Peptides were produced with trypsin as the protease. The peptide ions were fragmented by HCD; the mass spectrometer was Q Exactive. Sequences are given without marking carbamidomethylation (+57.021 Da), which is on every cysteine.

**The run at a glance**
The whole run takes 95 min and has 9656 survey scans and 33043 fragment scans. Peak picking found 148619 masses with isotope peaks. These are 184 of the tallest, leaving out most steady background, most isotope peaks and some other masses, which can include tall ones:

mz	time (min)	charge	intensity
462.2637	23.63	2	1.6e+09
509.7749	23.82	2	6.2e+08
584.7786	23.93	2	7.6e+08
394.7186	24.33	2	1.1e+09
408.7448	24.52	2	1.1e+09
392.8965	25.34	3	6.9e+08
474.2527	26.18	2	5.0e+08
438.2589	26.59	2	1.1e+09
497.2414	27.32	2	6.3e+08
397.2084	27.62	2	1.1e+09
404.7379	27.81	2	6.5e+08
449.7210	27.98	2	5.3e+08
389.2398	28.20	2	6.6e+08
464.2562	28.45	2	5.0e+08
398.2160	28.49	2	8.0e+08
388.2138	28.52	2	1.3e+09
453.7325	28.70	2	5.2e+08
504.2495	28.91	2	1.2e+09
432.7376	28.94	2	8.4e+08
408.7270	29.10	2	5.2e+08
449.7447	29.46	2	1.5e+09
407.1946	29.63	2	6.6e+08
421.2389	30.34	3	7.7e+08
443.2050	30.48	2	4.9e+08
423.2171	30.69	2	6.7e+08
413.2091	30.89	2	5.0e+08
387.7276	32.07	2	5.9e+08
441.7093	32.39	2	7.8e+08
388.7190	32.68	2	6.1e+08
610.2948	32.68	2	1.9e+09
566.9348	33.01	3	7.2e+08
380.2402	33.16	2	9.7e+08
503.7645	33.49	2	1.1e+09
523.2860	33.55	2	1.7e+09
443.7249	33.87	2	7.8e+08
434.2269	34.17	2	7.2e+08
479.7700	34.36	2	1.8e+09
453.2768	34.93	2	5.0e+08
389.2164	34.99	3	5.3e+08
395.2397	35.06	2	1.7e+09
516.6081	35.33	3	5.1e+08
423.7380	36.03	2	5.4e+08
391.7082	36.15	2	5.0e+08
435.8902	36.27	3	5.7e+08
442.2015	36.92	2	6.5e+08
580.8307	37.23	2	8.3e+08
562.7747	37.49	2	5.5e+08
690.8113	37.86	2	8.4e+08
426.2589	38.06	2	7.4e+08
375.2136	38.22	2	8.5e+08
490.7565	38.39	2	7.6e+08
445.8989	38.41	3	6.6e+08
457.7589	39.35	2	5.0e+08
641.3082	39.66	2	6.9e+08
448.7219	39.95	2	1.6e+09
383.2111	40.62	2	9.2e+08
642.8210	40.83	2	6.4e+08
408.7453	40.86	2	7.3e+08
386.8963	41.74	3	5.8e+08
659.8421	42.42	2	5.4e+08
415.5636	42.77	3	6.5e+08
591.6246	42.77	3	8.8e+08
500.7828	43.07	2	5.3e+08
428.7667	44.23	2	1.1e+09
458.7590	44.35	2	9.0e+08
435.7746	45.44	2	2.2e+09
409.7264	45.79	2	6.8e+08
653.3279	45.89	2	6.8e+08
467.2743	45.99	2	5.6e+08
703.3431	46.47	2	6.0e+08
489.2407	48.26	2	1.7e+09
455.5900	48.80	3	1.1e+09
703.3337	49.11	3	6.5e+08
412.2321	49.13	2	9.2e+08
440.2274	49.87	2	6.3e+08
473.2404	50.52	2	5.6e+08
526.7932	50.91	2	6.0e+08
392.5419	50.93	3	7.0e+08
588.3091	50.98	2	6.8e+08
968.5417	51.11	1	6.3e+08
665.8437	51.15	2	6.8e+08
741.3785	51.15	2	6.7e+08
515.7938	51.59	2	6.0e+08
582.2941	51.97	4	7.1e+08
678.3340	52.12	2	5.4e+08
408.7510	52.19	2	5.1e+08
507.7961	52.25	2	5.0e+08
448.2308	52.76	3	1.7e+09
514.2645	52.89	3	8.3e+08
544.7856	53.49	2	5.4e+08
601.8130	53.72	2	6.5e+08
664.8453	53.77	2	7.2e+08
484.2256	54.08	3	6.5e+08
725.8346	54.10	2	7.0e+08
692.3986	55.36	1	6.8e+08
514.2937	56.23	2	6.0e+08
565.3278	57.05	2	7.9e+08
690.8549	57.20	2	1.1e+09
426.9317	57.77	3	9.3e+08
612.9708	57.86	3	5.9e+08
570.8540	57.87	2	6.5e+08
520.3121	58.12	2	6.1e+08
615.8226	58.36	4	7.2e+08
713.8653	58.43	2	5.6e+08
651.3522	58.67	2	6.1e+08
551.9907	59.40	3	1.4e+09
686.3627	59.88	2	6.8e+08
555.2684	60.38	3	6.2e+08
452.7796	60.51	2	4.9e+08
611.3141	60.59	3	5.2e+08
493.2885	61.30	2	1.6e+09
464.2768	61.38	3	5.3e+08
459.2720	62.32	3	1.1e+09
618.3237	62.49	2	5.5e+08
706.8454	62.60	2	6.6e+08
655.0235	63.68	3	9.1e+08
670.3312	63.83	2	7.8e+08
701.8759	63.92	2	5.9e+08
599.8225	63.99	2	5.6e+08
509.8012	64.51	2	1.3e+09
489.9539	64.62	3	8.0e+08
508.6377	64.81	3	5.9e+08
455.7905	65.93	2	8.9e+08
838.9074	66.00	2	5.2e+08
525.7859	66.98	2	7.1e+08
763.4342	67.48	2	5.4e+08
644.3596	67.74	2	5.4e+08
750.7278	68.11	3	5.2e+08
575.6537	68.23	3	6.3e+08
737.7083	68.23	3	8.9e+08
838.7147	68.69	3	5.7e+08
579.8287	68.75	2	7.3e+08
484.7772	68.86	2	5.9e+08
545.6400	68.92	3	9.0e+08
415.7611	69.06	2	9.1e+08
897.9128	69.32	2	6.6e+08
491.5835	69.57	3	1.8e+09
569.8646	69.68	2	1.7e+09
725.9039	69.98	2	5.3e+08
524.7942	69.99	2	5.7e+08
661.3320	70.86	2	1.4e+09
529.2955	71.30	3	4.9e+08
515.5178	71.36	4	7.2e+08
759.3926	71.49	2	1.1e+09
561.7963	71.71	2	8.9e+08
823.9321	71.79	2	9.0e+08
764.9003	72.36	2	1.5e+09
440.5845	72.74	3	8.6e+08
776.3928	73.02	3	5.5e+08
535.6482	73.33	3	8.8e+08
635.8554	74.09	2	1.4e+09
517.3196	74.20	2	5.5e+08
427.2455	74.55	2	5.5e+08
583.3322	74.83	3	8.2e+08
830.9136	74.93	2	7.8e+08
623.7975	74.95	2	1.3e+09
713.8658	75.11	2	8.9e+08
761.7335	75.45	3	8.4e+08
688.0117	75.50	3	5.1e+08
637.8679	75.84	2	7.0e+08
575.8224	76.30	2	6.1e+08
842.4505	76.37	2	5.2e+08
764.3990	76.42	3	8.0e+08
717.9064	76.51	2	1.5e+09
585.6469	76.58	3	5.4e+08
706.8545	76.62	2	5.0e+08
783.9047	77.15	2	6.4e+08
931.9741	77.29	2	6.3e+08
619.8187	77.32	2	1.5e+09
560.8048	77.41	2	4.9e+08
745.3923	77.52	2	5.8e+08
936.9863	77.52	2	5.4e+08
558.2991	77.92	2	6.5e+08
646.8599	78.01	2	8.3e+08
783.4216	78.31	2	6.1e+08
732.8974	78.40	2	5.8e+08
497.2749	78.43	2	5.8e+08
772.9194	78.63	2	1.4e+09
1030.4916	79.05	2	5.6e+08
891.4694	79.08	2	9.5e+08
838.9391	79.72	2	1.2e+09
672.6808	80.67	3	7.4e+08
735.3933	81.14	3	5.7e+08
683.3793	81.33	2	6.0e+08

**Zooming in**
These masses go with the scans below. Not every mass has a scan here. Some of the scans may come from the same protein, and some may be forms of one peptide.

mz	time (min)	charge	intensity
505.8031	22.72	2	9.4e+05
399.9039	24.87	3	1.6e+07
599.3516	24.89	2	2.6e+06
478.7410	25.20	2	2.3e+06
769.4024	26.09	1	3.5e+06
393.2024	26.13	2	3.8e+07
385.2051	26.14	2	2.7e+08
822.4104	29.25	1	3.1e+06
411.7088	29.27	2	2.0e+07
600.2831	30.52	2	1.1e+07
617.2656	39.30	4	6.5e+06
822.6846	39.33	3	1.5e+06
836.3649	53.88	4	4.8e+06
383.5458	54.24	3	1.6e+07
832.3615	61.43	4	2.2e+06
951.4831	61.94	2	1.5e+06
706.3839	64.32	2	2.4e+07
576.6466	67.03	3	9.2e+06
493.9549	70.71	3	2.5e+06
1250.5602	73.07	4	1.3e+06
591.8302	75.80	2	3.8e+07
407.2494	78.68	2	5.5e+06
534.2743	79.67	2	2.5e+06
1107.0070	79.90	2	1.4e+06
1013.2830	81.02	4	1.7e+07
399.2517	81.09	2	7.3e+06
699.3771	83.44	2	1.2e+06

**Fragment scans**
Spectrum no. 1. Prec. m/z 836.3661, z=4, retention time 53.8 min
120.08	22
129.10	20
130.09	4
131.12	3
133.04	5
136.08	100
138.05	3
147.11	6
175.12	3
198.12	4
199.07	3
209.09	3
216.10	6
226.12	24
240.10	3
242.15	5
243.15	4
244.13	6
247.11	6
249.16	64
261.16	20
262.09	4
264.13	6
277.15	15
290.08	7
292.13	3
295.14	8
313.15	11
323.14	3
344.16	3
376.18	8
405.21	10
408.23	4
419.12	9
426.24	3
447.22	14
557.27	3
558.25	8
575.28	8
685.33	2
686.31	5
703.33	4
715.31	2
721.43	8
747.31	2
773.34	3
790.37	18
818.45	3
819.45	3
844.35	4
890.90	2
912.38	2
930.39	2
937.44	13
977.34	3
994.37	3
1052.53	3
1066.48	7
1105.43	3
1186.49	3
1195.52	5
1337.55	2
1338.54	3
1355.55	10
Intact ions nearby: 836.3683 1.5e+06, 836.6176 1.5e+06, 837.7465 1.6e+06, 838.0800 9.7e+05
Ions assigned: y1 = 147.11, y2 = 261.16, y3 = 376.18, y4 = 447.22, y5 = 575.28, y6 = 703.33, y7 = 790.37, y8 = 937.44, y9 = 1066.48, y10 = 1195.52, y11 = 1355.55, y15++ = 890.90, b2 = 277.15, b3 = 405.21, y1-H2O = 129.10, y1-NH3 = 130.09, y2-H2O = 243.15, y2-NH3 = 244.13, y5-H2O = 557.27, y5-NH3 = 558.25, y6-H2O = 685.33, y6-NH3 = 686.31, y7-NH3 = 773.34, y11-H2O = 1337.55, y11-NH3 = 1338.54, a2 = 249.16, internal PQ-CO = 198.12, internal QS = 216.10, internal PQ = 226.12, internal LQ = 242.15, internal CE-CO = 262.09, internal QY-CO = 264.13, internal CE = 290.08, internal QY = 292.13, internal PQS-H2O = 295.14, internal PQS = 313.15, internal SQQ = 344.16, internal CEE = 419.12, internal PQSI = 426.24, internal PQSICE = 715.31, imm F = 120.08, imm C(cam) = 133.04, imm Y = 136.08
What it could be:
1) YLQYGSM[Oxidation]CHNKYPQSICEEFSQQADNK isolated at M+1 | 95%

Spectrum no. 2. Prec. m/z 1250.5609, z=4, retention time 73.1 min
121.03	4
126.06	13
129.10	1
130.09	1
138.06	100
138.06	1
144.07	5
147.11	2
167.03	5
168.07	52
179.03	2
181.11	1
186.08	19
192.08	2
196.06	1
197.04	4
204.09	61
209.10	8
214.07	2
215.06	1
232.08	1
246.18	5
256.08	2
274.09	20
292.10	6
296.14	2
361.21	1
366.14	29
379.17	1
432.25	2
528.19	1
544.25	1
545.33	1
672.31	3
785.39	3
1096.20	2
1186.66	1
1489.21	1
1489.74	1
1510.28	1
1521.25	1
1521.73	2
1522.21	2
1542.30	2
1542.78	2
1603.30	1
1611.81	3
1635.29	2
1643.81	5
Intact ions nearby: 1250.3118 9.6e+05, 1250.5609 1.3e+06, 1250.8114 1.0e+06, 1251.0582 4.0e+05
Ions assigned: none made
What it could be: no reliable match

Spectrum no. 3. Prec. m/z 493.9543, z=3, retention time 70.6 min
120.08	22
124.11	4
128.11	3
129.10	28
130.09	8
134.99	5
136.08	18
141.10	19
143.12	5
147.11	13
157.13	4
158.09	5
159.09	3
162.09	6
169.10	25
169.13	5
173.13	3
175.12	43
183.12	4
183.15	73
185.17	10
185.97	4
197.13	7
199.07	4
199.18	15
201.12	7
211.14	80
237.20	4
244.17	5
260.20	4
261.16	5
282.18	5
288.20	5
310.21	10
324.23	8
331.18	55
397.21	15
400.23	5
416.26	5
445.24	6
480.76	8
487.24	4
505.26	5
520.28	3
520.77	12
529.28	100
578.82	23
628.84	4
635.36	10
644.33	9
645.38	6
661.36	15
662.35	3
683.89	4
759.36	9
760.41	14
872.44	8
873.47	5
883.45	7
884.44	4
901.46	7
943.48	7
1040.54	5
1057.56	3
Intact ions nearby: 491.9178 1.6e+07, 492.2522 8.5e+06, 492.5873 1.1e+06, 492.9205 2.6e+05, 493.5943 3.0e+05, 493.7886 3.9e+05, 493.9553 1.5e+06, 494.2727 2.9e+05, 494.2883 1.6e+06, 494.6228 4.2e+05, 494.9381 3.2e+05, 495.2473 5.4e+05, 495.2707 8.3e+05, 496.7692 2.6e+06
Ions assigned: y1 = 175.12, y5 = 661.36, y5++ = 331.18, y7++ = 445.24, y8++ = 480.76, y9 = 1057.56, y9++ = 529.28, y10++ = 578.82, y11++ = 635.36, y12++ = 683.89, b2 = 211.14, b3 = 324.23, y1-NH3 = 158.09, y5-NH3 = 644.33, y6-NH3 = 759.36, y7-NH3 = 872.44, y8-NH3 = 943.48, y9-NH3 = 1040.54, y9-H2O++ = 520.28, y9-NH3++ = 520.77, a2 = 183.15, internal PA-CO = 141.10, internal PA = 169.10, internal VP-CO = 169.13, internal VP = 197.13, internal PAL = 282.18, internal PLV = 310.21, internal PALD = 397.21, internal GCLR = 487.24
What it could be:
1) LPLVPALDGCLRR | 99%

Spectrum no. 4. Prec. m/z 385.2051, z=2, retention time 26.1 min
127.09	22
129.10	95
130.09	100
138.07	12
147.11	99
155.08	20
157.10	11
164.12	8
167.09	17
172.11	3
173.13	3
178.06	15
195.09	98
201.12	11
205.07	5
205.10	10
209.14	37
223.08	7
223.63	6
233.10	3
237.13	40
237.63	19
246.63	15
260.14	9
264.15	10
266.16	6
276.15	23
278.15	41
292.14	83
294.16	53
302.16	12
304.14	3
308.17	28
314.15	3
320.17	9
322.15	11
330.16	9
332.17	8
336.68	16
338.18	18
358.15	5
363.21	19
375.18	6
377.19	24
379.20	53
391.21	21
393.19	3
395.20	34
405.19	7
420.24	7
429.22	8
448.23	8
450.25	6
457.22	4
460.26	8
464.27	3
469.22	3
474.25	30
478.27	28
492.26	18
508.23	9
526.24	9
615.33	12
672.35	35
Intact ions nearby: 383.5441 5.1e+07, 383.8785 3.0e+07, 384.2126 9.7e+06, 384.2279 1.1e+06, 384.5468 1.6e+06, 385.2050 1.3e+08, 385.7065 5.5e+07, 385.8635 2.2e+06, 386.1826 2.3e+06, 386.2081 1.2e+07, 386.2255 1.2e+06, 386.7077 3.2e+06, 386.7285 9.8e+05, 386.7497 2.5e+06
Ions assigned: y1 = 147.11, y2 = 278.15, y3 = 379.20, y4 = 478.27, y5 = 615.33, y5++ = 308.17, y6 = 672.35, y6++ = 336.68, b2 = 155.08, b3 = 292.14, b4 = 391.21, b5 = 492.26, b5++ = 246.63, y1-H2O = 129.10, y1-NH3 = 130.09, y2-H2O = 260.14, y4-H2O = 460.26, b5-H2O = 474.25, b5-H2O++ = 237.63, a2 = 127.09, a3 = 264.15, a4 = 363.21, a5 = 464.27, internal GH-CO = 167.09, internal VT-CO = 173.13, internal GH = 195.09, internal VT = 201.12, internal TM-CO = 205.10, internal HV-CO = 209.14, internal TM = 233.10, internal HV = 237.13, internal GHV = 294.16, internal HVT-H2O = 320.17, internal HVT = 338.18, internal GHVT = 395.20, internal HVTM = 469.22
What it could be:
1) PGHVTMK | 99%

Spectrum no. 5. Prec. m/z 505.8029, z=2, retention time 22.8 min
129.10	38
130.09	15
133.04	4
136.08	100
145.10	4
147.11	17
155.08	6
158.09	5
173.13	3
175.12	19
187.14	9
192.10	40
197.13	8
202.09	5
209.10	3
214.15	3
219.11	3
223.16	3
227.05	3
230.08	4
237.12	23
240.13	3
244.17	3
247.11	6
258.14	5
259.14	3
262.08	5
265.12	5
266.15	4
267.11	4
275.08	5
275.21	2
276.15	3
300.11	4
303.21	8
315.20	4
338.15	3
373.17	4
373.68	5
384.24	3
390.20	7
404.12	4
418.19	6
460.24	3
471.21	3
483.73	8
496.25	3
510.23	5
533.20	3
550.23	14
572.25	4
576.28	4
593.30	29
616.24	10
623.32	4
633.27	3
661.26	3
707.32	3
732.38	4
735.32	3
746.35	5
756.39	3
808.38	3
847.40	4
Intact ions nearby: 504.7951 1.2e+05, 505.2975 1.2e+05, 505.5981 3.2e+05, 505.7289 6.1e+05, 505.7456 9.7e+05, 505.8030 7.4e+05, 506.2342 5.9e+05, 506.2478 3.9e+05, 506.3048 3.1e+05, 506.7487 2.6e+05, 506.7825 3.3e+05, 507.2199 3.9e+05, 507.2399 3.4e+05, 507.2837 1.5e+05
Ions assigned: y1 = 147.11, y2 = 275.21, y6++ = 384.24, b5 = 510.23, b6 = 623.32, y1-H2O = 129.10, y1-NH3 = 130.09, b2-H2O = 155.08, a2 = 145.10
What it could be:
1) ATAHELIKK | 80%
2) another sequence or form | 20%

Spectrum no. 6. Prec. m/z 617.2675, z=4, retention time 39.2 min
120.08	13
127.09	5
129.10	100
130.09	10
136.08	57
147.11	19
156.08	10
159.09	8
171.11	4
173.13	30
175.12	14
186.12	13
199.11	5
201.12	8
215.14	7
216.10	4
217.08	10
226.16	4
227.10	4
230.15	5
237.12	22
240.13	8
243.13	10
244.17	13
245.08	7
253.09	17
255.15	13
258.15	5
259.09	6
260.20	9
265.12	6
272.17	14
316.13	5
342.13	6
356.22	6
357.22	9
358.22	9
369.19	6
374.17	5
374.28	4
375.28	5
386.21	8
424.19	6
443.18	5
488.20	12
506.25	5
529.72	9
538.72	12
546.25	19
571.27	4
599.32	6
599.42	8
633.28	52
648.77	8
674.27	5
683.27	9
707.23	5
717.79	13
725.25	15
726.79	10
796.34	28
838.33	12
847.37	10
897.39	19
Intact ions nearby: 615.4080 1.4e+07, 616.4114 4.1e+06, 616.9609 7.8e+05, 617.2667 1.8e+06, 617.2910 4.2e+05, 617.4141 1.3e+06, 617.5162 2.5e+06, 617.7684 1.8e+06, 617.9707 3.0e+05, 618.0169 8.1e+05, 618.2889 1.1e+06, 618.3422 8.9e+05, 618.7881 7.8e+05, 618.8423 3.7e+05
Ions assigned: y1 = 175.12, y2 = 272.17, y3 = 386.21, y4 = 546.25, y5 = 633.28, y6 = 796.34, y7 = 897.39, b2 = 253.09, b7 = 725.25, b8 = 838.33, b9++ = 488.20, b10++ = 538.72, b12++ = 648.77, y2-NH3 = 255.15, y3-NH3 = 369.19, b7-H2O = 707.23, b10-H2O++ = 529.72, b13-H2O++ = 683.27, b14-H2O++ = 726.79, internal VT-CO = 173.13, internal VT = 201.12, internal ED-CO = 217.08, internal TY-CO = 237.12, internal ED = 245.08, internal TY = 265.12, imm Y = 136.08
What it could be:
1) HN[Deamidated]GGNEDIHTYGSSVTYSCNPR | 95%

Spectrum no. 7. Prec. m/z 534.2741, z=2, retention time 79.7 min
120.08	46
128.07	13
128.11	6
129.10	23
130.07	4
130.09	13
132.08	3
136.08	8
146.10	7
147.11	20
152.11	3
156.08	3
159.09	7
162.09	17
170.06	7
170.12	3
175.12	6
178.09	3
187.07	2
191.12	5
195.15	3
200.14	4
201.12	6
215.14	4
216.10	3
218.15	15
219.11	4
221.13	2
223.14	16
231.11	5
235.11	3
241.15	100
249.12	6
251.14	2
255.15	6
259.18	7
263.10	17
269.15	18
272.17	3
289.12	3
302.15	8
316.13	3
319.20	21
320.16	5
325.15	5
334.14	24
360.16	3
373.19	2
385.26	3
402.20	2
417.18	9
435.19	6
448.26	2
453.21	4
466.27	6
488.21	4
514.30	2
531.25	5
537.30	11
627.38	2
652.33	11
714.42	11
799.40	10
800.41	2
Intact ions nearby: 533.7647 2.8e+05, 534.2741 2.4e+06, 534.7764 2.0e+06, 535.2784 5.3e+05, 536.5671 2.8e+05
Ions assigned: y1 = 147.11, y4 = 537.30, y5 = 652.33, b2 = 200.14, b5 = 531.25, y1-H2O = 129.10, y1-NH3 = 130.09, imm Y = 136.08
What it could be:
1) KASEDYLNK | 98%

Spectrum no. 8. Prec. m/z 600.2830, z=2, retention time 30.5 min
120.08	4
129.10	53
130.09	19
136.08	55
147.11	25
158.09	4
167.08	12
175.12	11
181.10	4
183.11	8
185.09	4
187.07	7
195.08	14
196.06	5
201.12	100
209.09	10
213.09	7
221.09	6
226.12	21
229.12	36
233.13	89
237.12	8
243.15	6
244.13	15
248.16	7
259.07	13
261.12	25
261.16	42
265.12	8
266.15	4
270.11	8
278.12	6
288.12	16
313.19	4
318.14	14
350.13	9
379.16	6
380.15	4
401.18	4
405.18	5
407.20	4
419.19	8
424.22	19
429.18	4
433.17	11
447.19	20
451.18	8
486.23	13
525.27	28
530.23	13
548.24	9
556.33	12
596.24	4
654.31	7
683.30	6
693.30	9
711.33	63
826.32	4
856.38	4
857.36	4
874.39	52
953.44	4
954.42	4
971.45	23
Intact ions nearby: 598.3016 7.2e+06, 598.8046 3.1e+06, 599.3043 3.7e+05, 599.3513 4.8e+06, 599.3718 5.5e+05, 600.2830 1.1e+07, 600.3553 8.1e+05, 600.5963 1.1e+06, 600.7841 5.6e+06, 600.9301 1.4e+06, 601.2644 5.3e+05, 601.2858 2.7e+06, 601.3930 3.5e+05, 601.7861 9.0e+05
Ions assigned: y1 = 147.11, y2 = 261.16, y3 = 424.22, y4 = 525.27, y5 = 654.31, y6 = 711.33, y7 = 874.39, y8 = 971.45, y8++ = 486.23, b2 = 229.12, y1-H2O = 129.10, y1-NH3 = 130.09, y2-H2O = 243.15, y2-NH3 = 244.13, y3-NH3 = 407.20, y7-H2O = 856.38, y7-NH3 = 857.36, y8-H2O = 953.44, y8-NH3 = 954.42, a2 = 201.12, internal GE = 187.07, internal YG = 221.09, internal PY-CO = 233.13, internal TY-CO = 237.12, internal PY = 261.12, internal TY = 265.12, internal GET-H2O = 270.11, internal YN = 278.12, internal GET = 288.12, internal PYG = 318.14, internal YGE = 350.13, internal TYN = 379.16, internal EPYG = 447.19, internal YGET = 451.18, internal PYGET = 548.24, imm Y = 136.08
What it could be:
1) VEPYGETYNK | 99%

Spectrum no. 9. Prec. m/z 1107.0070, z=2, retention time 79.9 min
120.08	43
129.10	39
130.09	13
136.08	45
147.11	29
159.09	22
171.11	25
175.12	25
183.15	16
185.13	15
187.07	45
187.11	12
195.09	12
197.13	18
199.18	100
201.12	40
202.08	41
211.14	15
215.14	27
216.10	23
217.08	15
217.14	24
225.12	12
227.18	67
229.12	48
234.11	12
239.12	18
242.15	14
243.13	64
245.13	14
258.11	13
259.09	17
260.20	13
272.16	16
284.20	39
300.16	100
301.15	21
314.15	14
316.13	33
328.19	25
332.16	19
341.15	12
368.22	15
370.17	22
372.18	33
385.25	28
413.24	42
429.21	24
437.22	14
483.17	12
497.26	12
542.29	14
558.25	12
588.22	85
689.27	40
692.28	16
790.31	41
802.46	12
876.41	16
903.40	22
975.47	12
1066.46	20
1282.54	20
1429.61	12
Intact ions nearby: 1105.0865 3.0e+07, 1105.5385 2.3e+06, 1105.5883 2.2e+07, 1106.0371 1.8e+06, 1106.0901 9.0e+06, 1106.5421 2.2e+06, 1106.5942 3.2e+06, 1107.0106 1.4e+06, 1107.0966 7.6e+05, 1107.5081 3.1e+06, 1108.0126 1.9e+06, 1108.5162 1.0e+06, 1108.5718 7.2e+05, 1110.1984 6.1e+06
Ions assigned: y2 = 234.11, y5 = 588.22, y6 = 689.27, y7 = 790.31, y8 = 903.40, y9 = 1066.46, y11 = 1282.54, y12 = 1429.61, b2 = 227.18, b3 = 284.20, b4 = 413.24, y2-H2O = 216.10, y2-NH3 = 217.08, a2 = 199.18, a4 = 385.25, internal LGE = 300.16, internal ELE = 372.18, imm F = 120.08, imm Y = 136.08
What it could be:
1) LLGELEEFSEYLTTHGCQS | 99%

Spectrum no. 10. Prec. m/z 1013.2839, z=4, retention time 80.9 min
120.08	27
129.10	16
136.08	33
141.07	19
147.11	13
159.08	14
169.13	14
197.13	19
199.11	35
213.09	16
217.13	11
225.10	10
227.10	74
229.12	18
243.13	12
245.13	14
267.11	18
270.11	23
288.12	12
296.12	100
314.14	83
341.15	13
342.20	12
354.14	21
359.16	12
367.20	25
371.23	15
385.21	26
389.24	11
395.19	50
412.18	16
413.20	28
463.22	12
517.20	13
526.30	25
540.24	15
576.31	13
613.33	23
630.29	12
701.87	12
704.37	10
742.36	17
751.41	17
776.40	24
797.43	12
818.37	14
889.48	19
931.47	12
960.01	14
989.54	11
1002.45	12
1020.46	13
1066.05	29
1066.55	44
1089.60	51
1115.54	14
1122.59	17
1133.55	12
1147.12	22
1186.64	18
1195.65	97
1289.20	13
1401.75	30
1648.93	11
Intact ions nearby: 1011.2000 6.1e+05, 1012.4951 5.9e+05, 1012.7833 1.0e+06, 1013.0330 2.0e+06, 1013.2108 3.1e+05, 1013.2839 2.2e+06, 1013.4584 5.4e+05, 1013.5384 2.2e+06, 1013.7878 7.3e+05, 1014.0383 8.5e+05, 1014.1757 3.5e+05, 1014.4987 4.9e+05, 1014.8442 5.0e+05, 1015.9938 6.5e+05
Ions assigned: y1 = 147.11, y3 = 389.24, y4 = 526.30, y5 = 613.33, y6 = 776.40, y7 = 889.48, y13 = 1648.93, y16++ = 989.54, y18++ = 1089.60, y19++ = 1147.12, y20++ = 1195.65, y20+++ = 797.43, y24++ = 1401.75, b2 = 159.08, b3 = 288.12, b4 = 359.16, b11 = 1020.46, b12 = 1133.55, y1-H2O = 129.10, y3-H2O = 371.23, y20-H2O++ = 1186.64, b2-H2O = 141.07, b3-H2O = 270.11, b4-H2O = 341.15, b5-H2O = 412.18, b7-H2O = 540.24, b11-H2O = 1002.45, b12-H2O = 1115.54, internal VP-CO = 169.13, internal VP = 197.13, internal PE-CO = 199.11, internal PD = 213.09, internal PF-CO = 217.13, internal SH = 225.10, internal PE = 227.10, internal VE = 229.12, internal EL = 243.13, internal PF = 245.13, internal HE = 267.11, internal PES-H2O = 296.12, internal PES = 314.14, internal VEL = 342.20, internal SHE = 354.14, internal PESV = 413.20, internal SFVE = 463.22, internal YSHE = 517.20, imm F = 120.08, imm Y = 136.08
What it could be:
1) GTEAAGASFVELIPESVPDSITLDRPFLFVIYSHEIK isolated at M+2 | 90%

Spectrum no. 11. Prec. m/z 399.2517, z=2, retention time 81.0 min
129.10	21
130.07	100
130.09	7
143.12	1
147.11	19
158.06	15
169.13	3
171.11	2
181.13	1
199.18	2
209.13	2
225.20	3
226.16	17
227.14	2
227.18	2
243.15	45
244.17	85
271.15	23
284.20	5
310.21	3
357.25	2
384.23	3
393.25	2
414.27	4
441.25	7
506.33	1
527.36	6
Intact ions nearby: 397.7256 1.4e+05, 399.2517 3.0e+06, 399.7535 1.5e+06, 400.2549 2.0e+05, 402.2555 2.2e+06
Ions assigned: y1 = 147.11, y2 = 244.17, y4 = 414.27, y5 = 527.36, b1 = 158.06, b2 = 271.15, b3 = 384.23, y1-H2O = 129.10, y1-NH3 = 130.09, y2-H2O = 226.16, y2-NH3 = 227.14, a1 = 130.07, a2 = 243.15, internal LG-CO = 143.12, internal LG = 171.11, internal LL-CO = 199.18, internal LL = 227.18, internal LLG = 284.20
What it could be:
1) [Delta:H(2)C(2)]-MLLLGPK | 65%
2) [Delta:H(2)C(2)]-MLLGLPK | 25%
The peaks leave doubt about the order of one residue pair.

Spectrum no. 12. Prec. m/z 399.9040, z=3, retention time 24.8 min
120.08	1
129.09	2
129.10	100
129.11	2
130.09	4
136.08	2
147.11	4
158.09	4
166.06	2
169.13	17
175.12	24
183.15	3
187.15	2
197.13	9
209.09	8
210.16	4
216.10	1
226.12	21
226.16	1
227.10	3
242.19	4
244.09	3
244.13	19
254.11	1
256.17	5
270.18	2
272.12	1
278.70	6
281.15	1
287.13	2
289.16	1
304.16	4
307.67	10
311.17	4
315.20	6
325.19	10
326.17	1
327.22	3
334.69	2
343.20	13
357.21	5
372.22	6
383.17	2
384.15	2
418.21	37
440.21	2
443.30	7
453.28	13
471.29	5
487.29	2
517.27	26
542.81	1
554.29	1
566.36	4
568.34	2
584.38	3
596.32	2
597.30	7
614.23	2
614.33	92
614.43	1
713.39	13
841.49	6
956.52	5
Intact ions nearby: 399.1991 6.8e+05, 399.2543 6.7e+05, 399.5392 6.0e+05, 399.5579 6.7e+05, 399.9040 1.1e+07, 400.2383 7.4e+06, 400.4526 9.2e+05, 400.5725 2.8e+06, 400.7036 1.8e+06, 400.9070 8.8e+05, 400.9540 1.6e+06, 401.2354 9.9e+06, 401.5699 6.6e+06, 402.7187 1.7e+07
Ions assigned: y1 = 175.12, y2 = 304.16, y3 = 418.21, y4 = 517.27, y5 = 614.33, y5++ = 307.67, y6 = 713.39, y7 = 841.49, y8 = 956.52, y9++ = 542.81, b2 = 242.19, b3 = 357.21, b5 = 584.38, y1-NH3 = 158.09, y2-NH3 = 287.13, y5-H2O = 596.32, y5-NH3 = 597.30, b5-H2O = 566.36, internal VP-CO = 169.13, internal VP = 197.13, internal NE-CO = 216.10, internal NE = 244.09, internal KD = 244.13, internal PVN = 311.17, internal DKV = 343.20, internal KDK = 372.22, internal PVNE = 440.21, internal KDKV = 471.29
What it could be:
1) LKDKVPVNER | 99%

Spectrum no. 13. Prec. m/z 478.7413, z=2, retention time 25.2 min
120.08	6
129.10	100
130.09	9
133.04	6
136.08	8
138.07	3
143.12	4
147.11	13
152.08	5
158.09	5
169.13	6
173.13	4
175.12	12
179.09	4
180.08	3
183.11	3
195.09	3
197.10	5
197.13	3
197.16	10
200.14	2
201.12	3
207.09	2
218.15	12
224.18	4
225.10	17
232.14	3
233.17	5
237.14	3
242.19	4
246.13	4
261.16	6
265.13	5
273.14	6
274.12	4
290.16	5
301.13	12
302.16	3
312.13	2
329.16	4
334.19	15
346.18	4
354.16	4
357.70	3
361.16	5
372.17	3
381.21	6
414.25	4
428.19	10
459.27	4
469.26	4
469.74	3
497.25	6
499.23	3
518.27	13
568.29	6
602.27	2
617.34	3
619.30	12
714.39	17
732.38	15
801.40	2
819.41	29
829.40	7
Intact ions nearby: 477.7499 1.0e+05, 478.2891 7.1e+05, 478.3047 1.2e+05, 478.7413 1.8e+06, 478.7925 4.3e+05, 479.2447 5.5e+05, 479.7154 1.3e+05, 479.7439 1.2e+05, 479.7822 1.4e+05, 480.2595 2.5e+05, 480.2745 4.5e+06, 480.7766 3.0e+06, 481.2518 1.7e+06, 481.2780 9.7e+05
Ions assigned: y1 = 175.12, y2 = 232.14, y3 = 346.18, y4 = 459.27, y5 = 619.30, y6 = 732.38, y7 = 819.41, b2 = 225.10, y1-NH3 = 158.09, y3-NH3 = 329.16, y5-NH3 = 602.27, y7-H2O = 801.40, b2-H2O = 207.09, a2 = 197.10, precursor-H2O++ = 469.74, internal SIC = 361.16, imm C(cam) = 133.04
What it could be:
1) HSICINGR | 99%
Probably co-isolated: KIPVHYAK (2+, m/z 478.29): y1 = 147.11, y2 = 218.15, b2 = 242.19, y3 = 381.21, y4 = 518.27, y5 = 617.34, y6 = 714.39

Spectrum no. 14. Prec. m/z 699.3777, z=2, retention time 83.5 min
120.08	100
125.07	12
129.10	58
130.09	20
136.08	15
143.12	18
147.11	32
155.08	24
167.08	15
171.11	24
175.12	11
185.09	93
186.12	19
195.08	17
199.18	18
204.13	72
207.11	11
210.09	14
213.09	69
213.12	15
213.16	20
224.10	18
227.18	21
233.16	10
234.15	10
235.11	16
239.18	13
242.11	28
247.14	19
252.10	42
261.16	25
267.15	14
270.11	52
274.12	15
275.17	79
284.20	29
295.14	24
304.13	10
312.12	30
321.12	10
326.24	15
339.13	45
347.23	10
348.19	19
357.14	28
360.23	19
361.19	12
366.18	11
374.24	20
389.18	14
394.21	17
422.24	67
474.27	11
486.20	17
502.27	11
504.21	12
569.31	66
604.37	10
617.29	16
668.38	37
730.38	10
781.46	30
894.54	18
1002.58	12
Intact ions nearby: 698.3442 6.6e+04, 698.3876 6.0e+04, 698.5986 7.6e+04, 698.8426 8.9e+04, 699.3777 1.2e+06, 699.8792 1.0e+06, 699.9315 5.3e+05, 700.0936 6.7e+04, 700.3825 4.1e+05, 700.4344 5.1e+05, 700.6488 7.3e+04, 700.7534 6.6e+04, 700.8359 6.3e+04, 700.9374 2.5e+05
Ions assigned: y1 = 147.11, y2 = 204.13, y3 = 275.17, y4 = 422.24, y5 = 569.31, y6 = 668.38, y7 = 781.46, y8 = 894.54, b2 = 213.09, b3 = 270.11, b4 = 357.14, b5 = 504.21, b6 = 617.29, b7 = 730.38, y1-H2O = 129.10, y1-NH3 = 130.09, y2-H2O = 186.12, b2-H2O = 195.08, b3-H2O = 252.10, b4-H2O = 339.13, b5-H2O = 486.20, a2 = 185.09, a3 = 242.11, internal PG = 155.08, internal LL-CO = 199.18, internal SF-CO = 207.11, internal LV = 213.16, internal LL = 227.18, internal FL-CO = 233.16, internal SF = 235.11, internal VF = 247.14, internal FL = 261.16, internal FF-CO = 267.15, internal FF = 295.14, internal LLV = 326.24, internal SFL = 348.19, internal LVF = 360.23, internal FFA = 366.18, internal FLL = 374.24, internal PGSF = 389.18, internal VFF = 394.21, internal PGSFL = 502.27, imm F = 120.08
What it could be:
1) DPGSFLLVFFAGK | 99%

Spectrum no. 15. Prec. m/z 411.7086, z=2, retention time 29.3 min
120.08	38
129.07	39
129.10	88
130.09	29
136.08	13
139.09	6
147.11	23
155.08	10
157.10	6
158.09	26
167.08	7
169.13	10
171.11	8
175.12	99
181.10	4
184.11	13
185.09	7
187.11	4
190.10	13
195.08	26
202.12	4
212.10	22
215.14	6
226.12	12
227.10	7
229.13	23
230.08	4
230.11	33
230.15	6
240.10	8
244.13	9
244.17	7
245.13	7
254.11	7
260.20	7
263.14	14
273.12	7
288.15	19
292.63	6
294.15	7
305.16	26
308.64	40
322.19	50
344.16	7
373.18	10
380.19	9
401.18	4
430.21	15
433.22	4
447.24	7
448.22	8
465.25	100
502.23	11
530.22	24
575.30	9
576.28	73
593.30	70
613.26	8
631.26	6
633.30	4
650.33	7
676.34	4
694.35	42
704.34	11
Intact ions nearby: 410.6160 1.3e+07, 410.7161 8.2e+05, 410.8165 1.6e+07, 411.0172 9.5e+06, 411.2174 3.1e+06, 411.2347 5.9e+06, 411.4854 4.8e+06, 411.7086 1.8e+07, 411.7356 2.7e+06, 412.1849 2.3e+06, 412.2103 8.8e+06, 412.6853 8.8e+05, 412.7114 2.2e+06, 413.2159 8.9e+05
Ions assigned: y1 = 175.12, y2 = 322.19, y3 = 465.25, y4 = 593.30, y5 = 694.35, b2 = 129.07, b3 = 230.11, y1-NH3 = 158.09, y2-NH3 = 305.16, y3-H2O = 447.24, y3-NH3 = 448.22, y4-H2O = 575.30, y4-NH3 = 576.28, y4-H2O++ = 288.15, y5-H2O = 676.34, b3-H2O = 212.10, a3 = 202.12, imm F = 120.08
What it could be:
1) GATQE[Methyl]FR | 90%

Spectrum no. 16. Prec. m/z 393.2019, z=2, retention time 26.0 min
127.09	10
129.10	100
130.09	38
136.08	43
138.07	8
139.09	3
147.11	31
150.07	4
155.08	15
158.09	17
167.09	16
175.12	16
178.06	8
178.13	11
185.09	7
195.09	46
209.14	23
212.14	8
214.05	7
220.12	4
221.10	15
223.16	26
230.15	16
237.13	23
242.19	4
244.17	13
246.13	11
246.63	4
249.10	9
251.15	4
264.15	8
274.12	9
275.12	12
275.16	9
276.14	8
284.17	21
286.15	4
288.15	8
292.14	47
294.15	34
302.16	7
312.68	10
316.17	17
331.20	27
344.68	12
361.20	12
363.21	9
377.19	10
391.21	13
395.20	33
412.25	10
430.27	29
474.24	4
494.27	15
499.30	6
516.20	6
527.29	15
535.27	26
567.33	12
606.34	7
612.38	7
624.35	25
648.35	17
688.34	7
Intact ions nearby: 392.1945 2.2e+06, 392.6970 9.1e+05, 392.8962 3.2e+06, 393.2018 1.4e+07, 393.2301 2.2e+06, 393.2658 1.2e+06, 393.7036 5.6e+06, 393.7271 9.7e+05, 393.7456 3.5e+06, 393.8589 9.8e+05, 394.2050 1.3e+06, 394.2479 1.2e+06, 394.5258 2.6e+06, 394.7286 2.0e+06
Compared with scan 4, this peptide measures about 15.99 Da heavier. Recurring here: that scan's b2, b3, b4, b5++ and y1. Shifted by that mass, divided by the ion's charge: that scan's y2 to 294.15, y3 to 395.20, y4 to 494.27, y5++ to 316.17, y6 to 688.34.
Ions assigned: y1 = 147.11, y2 = 294.15, y3 = 395.20, y4 = 494.27, y5++ = 316.17, y6 = 688.34, y6++ = 344.68, b2 = 155.08, b3 = 292.14, b4 = 391.21, b5++ = 246.63, y1-H2O = 129.10, y1-NH3 = 130.09, y2-CH4SO = 230.15, y3-CH4SO = 331.20, y3-H2O = 377.19, y4-CH4SO = 430.27, y5-CH4SO = 567.33, y5-CH4SO++ = 284.17, y6-CH4SO = 624.35, y6-CH4SO++ = 312.68, b5-H2O = 474.24, a2 = 127.09, a3 = 264.15, a4 = 363.21, precursor-CH4SO++ = 361.20
What it could be:
1) PGHVTM[Oxidation]K | 99%

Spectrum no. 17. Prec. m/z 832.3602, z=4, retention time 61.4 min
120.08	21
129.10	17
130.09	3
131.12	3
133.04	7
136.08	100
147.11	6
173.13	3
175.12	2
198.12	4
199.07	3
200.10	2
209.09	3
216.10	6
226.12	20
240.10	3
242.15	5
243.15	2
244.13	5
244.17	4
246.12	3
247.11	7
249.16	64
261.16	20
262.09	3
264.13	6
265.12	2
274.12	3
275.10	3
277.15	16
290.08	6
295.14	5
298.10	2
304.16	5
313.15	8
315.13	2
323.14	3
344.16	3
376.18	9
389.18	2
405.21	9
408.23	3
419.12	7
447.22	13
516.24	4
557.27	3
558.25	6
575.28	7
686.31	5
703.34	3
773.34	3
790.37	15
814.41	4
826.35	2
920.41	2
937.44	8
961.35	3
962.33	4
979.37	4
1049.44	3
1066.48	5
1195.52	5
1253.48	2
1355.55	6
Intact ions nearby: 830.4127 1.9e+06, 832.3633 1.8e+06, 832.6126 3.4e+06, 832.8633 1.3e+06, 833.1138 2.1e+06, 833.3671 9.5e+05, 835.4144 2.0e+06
Ions assigned: y1 = 147.11, y2 = 261.16, y3 = 376.18, y4 = 447.22, y5 = 575.28, y6 = 703.34, y7 = 790.37, y8 = 937.44, y9 = 1066.48, y10 = 1195.52, y11 = 1355.55, b2 = 277.15, b3 = 405.21, y1-H2O = 129.10, y1-NH3 = 130.09, y2-H2O = 243.15, y2-NH3 = 244.13, y5-H2O = 557.27, y5-NH3 = 558.25, y6-NH3 = 686.31, y7-NH3 = 773.34, y8-NH3 = 920.41, a2 = 249.16, internal PQ-CO = 198.12, internal QA = 200.10, internal QS = 216.10, internal PQ = 226.12, internal LQ = 242.15, internal CE-CO = 262.09, internal IC = 274.12, internal CE = 290.08, internal PQS-H2O = 295.14, internal CH = 298.10, internal PQS = 313.15, internal QAD = 315.13, internal SQQ = 344.16, internal YPQ = 389.18, imm F = 120.08, imm C(cam) = 133.04, imm Y = 136.08
What it could be:
1) YLQYGSMCHN[Deamidated]KYPQSICEEFSQQADNK | 75%
2) YLQYGSMCHNKYPQ[Deamidated]SICEEFSQQADNK | 10%
3) another sequence or form | 15%

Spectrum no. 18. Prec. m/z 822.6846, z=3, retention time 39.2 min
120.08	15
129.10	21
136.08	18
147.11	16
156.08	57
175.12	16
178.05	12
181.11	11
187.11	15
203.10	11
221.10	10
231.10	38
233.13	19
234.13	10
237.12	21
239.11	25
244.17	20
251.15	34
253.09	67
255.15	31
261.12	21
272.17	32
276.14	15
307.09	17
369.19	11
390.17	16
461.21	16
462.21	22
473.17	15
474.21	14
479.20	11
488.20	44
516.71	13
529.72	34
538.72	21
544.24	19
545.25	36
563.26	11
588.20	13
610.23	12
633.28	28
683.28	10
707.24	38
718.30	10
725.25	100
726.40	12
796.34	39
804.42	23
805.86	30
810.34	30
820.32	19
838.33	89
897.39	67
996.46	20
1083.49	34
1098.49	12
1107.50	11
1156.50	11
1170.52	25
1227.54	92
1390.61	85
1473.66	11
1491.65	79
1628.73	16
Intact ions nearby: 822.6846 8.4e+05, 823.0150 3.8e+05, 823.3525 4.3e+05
The same neutral mass as scan 6, in a different charge state and at about the same time. Recurring here: scan 6's b8, b9++, b10++, y1, y2, y5, y6 and y7.
Ions assigned: y1 = 175.12, y2 = 272.17, y5 = 633.28, y6 = 796.34, y7 = 897.39, y8 = 996.46, y9 = 1083.49, y10 = 1170.52, y11 = 1227.54, y12 = 1390.61, y13 = 1491.65, b2 = 253.09, b7 = 725.25, b8 = 838.33, b9++ = 488.20, b10++ = 538.72, y2-NH3 = 255.15, y3-NH3 = 369.19, y14-H2O++ = 805.86, b7-H2O = 707.24, b8-H2O = 820.32, b10-H2O++ = 529.72, b13-H2O++ = 683.28, a8 = 810.34, internal SV = 187.11, internal HT-H2O = 221.10, internal HT = 239.11, internal IH = 251.15, imm Y = 136.08
What it could be:
1) HN[Deamidated]GGNEDIHTYGSSVTYSCNPR | 95%

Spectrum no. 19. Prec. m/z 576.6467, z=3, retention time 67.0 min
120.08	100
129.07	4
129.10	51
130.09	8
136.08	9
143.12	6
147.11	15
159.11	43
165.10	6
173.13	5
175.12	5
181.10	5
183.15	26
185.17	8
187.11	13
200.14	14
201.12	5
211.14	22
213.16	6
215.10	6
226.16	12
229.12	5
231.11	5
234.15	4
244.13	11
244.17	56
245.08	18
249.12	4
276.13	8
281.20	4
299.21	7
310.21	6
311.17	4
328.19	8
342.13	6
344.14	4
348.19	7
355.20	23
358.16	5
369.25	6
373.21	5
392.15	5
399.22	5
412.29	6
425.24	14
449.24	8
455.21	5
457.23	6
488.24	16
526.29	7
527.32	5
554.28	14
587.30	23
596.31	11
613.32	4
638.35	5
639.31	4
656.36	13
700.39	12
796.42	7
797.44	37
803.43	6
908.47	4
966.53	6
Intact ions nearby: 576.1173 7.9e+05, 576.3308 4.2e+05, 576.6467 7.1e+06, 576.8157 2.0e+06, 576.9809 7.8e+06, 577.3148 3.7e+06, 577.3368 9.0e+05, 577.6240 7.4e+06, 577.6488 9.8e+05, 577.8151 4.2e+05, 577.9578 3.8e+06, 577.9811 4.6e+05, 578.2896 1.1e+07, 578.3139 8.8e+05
Ions assigned: y1 = 147.11, y2 = 244.17, y3 = 373.21, y3++ = 187.11, y4 = 488.24, y5 = 587.30, y6 = 700.39, y7 = 797.44, y7++ = 399.22, b2 = 200.14, b3 = 299.21, b4 = 412.29, b5 = 527.32, b6 = 656.36, b7 = 803.43, y1-H2O = 129.10, y1-NH3 = 130.09, y2-H2O = 226.16, y3-H2O = 355.20, y8-NH3 = 908.47, b3-H2O = 281.20, b6-H2O = 638.35, internal PL-CO = 183.15, internal VL-CO = 185.17, internal LD-CO = 201.12, internal PL = 211.14, internal VL = 213.16, internal VD = 215.10, internal LD = 229.12, internal DE = 245.08, internal FQ = 276.13, internal PLV = 310.21, internal VLD = 328.19, internal DEP = 342.13, internal VDE = 344.14, internal LDE = 358.16, internal DEF = 392.15, internal PLVD = 425.24, internal VLDE = 457.23, internal PLVDE = 554.28, imm F = 120.08
What it could be:
1) AKVLDEFQPLVDEPK | 99%

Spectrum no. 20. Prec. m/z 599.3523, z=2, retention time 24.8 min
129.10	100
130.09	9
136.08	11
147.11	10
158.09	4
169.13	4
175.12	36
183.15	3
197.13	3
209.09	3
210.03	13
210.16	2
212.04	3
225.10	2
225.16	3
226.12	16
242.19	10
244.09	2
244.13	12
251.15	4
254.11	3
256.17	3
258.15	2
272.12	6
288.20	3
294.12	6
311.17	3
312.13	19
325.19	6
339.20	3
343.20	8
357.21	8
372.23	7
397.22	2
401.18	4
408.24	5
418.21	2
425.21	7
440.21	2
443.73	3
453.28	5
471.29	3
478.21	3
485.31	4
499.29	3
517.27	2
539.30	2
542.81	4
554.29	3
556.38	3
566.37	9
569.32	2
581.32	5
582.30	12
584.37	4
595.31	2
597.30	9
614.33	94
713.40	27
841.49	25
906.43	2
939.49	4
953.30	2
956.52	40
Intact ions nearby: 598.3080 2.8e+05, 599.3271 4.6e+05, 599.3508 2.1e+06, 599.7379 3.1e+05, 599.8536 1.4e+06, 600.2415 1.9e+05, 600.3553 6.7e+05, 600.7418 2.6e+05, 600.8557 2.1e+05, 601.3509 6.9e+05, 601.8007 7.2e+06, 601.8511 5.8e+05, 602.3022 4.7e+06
The same neutral mass as scan 12, in a different charge state and at about the same time. Recurring here: that scan's y1, y3, y4, y5, y6, y7, y8 and y9++.
Ions assigned: y1 = 175.12, y3 = 418.21, y4 = 517.27, y5 = 614.33, y6 = 713.40, y7 = 841.49, y8 = 956.52, y9++ = 542.81, b2 = 242.19, b3 = 357.21, b4 = 485.31, b5 = 584.37, y1-NH3 = 158.09, y3-NH3 = 401.18, y5-NH3 = 597.30, y8-NH3 = 939.49, b2-NH3 = 225.16, b3-H2O = 339.20, b5-H2O = 566.37, a5 = 556.38, internal VP-CO = 169.13, internal VP = 197.13, internal NE = 244.09, internal KD = 244.13, internal PVN = 311.17, internal DKV = 343.20, internal KDK = 372.23, internal PVNE = 440.21, internal KDKV = 471.29
What it could be:
1) LKDKVPVNER | 99%

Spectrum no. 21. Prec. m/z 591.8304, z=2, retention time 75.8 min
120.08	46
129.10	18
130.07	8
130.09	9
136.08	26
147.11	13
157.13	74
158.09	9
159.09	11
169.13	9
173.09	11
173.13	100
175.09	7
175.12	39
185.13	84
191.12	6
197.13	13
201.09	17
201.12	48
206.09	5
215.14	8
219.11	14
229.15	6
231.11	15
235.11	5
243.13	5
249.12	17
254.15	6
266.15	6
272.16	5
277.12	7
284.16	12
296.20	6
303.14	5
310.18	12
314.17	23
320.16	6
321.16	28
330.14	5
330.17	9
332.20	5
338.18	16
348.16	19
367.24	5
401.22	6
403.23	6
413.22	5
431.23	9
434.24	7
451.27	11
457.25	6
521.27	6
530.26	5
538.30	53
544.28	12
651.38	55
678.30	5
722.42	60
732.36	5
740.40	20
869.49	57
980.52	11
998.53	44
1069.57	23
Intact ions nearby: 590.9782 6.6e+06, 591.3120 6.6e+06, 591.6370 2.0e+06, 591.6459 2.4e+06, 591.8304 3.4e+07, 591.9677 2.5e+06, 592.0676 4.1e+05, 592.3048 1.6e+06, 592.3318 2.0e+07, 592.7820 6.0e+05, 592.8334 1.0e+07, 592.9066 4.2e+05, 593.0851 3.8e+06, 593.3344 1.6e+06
Ions assigned: y1 = 175.12, y2 = 338.18, y3 = 451.27, y4 = 538.30, y5 = 651.38, y6 = 722.42, y7 = 869.49, y8 = 998.53, y9 = 1069.57, b2 = 185.13, b3 = 314.17, y1-NH3 = 158.09, y2-NH3 = 321.16, y3-NH3 = 434.24, y4-NH3 = 521.27, y8-H2O = 980.52, a2 = 157.13, internal AE-CO = 173.09, internal LS-CO = 173.13, internal FA-CO = 191.12, internal AE = 201.09, internal LS = 201.12, internal FA = 219.11, internal EF-CO = 249.12, internal ALS-H2O = 254.15, internal ALS = 272.16, internal EF = 277.12, internal FAL = 332.20, internal AEF = 348.16, imm F = 120.08, imm Y = 136.08
What it could be:
1) LAEFALSLYR | 99%

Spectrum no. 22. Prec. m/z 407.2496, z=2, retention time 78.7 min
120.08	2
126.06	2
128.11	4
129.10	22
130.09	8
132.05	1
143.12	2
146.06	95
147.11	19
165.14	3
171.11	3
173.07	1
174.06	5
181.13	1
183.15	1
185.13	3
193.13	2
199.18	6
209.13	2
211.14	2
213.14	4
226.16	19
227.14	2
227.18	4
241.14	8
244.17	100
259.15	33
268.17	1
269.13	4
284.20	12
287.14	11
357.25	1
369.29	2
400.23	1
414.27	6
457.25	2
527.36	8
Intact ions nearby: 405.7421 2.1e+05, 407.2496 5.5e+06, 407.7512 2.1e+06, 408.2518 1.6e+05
Ions assigned: y1 = 147.11, y2 = 244.17, y4 = 414.27, y5 = 527.36, b1 = 174.06, b2 = 287.14, b3 = 400.23, y1-H2O = 129.10, y1-NH3 = 130.09, y2-H2O = 226.16, y2-NH3 = 227.14, b2-H2O = 269.13, a1 = 146.06, a2 = 259.15, internal LG-CO = 143.12, internal LG = 171.11, internal LL-CO = 199.18, internal LL = 227.18, internal LGP = 268.17, internal LLG = 284.20
What it could be:
1) [Acetyl]-MLLLGPK | 90%
2) [Acetyl]-MLLGLPK | 10%
The peaks leave doubt about the order of one residue pair.

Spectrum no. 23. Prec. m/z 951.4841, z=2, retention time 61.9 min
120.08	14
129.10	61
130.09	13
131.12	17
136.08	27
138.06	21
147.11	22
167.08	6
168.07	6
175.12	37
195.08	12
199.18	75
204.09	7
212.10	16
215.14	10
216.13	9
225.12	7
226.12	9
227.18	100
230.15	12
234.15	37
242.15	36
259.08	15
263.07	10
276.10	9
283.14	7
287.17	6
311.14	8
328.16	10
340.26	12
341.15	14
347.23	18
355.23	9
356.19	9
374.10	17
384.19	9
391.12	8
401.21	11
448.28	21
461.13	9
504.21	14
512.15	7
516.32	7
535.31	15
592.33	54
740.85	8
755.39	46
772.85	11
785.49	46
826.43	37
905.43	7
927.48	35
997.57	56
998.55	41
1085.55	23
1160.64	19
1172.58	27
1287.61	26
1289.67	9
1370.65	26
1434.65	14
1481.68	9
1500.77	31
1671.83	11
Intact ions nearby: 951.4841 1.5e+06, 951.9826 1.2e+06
Ions assigned: y1 = 147.11, y2 = 234.15, y3 = 347.23, y4 = 448.28, y5 = 535.31, y6 = 592.33, y7 = 755.39, y8 = 826.43, y9 = 927.48, y11 = 1085.55, y12 = 1172.58, y13 = 1287.61, y14 = 1434.65, b2 = 227.18, b3 = 340.26, y1-H2O = 129.10, y1-NH3 = 130.09, y2-H2O = 216.13, y14-CH4SO = 1370.65, y15-H2O++ = 772.85, a2 = 199.18, internal TL = 215.14, internal LQ = 242.15, internal M[Oxidation]D = 263.07, internal QM[Oxidation] = 276.10, internal LLQ = 355.23, imm Y = 136.08
What it could be:
1) LLLQM[Oxidation]DSSATAYGSTLSK | 99%

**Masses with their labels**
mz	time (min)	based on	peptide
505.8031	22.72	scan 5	ATAHELIKK (uncertain)
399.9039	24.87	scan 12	LKDKVPVNER
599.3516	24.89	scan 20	LKDKVPVNER
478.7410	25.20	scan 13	HSICINGR
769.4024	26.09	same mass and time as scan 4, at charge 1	PGHVTMK
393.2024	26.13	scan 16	PGHVTM[Oxidation]K
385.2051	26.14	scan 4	PGHVTMK
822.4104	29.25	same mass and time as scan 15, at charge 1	GATQE[Methyl]FR
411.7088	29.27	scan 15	GATQE[Methyl]FR
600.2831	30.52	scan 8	VEPYGETYNK
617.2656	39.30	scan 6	HN[Deamidated]GGNEDIHTYGSSVTYSCNPR
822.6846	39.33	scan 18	HN[Deamidated]GGNEDIHTYGSSVTYSCNPR
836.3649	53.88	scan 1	YLQYGSM[Oxidation]CHNKYPQSICEEFSQQADNK isolated at M+1
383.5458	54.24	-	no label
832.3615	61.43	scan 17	YLQYGSMCHN[Deamidated]KYPQSICEEFSQQADNK (uncertain)
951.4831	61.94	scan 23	LLLQM[Oxidation]DSSATAYGSTLSK
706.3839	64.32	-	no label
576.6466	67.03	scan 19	AKVLDEFQPLVDEPK
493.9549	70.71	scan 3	LPLVPALDGCLRR
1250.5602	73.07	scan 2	no label
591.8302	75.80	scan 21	LAEFALSLYR
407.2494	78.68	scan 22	[Acetyl]-MLLLGPK
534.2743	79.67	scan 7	KASEDYLNK
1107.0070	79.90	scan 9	LLGELEEFSEYLTTHGCQS
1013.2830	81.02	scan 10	GTEAAGASFVELIPESVPDSITLDRPFLFVIYSHEIK isolated at M+2
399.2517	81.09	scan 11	[Delta:H(2)C(2)]-MLLLGPK (uncertain)
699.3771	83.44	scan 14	DPGSFLLVFFAGK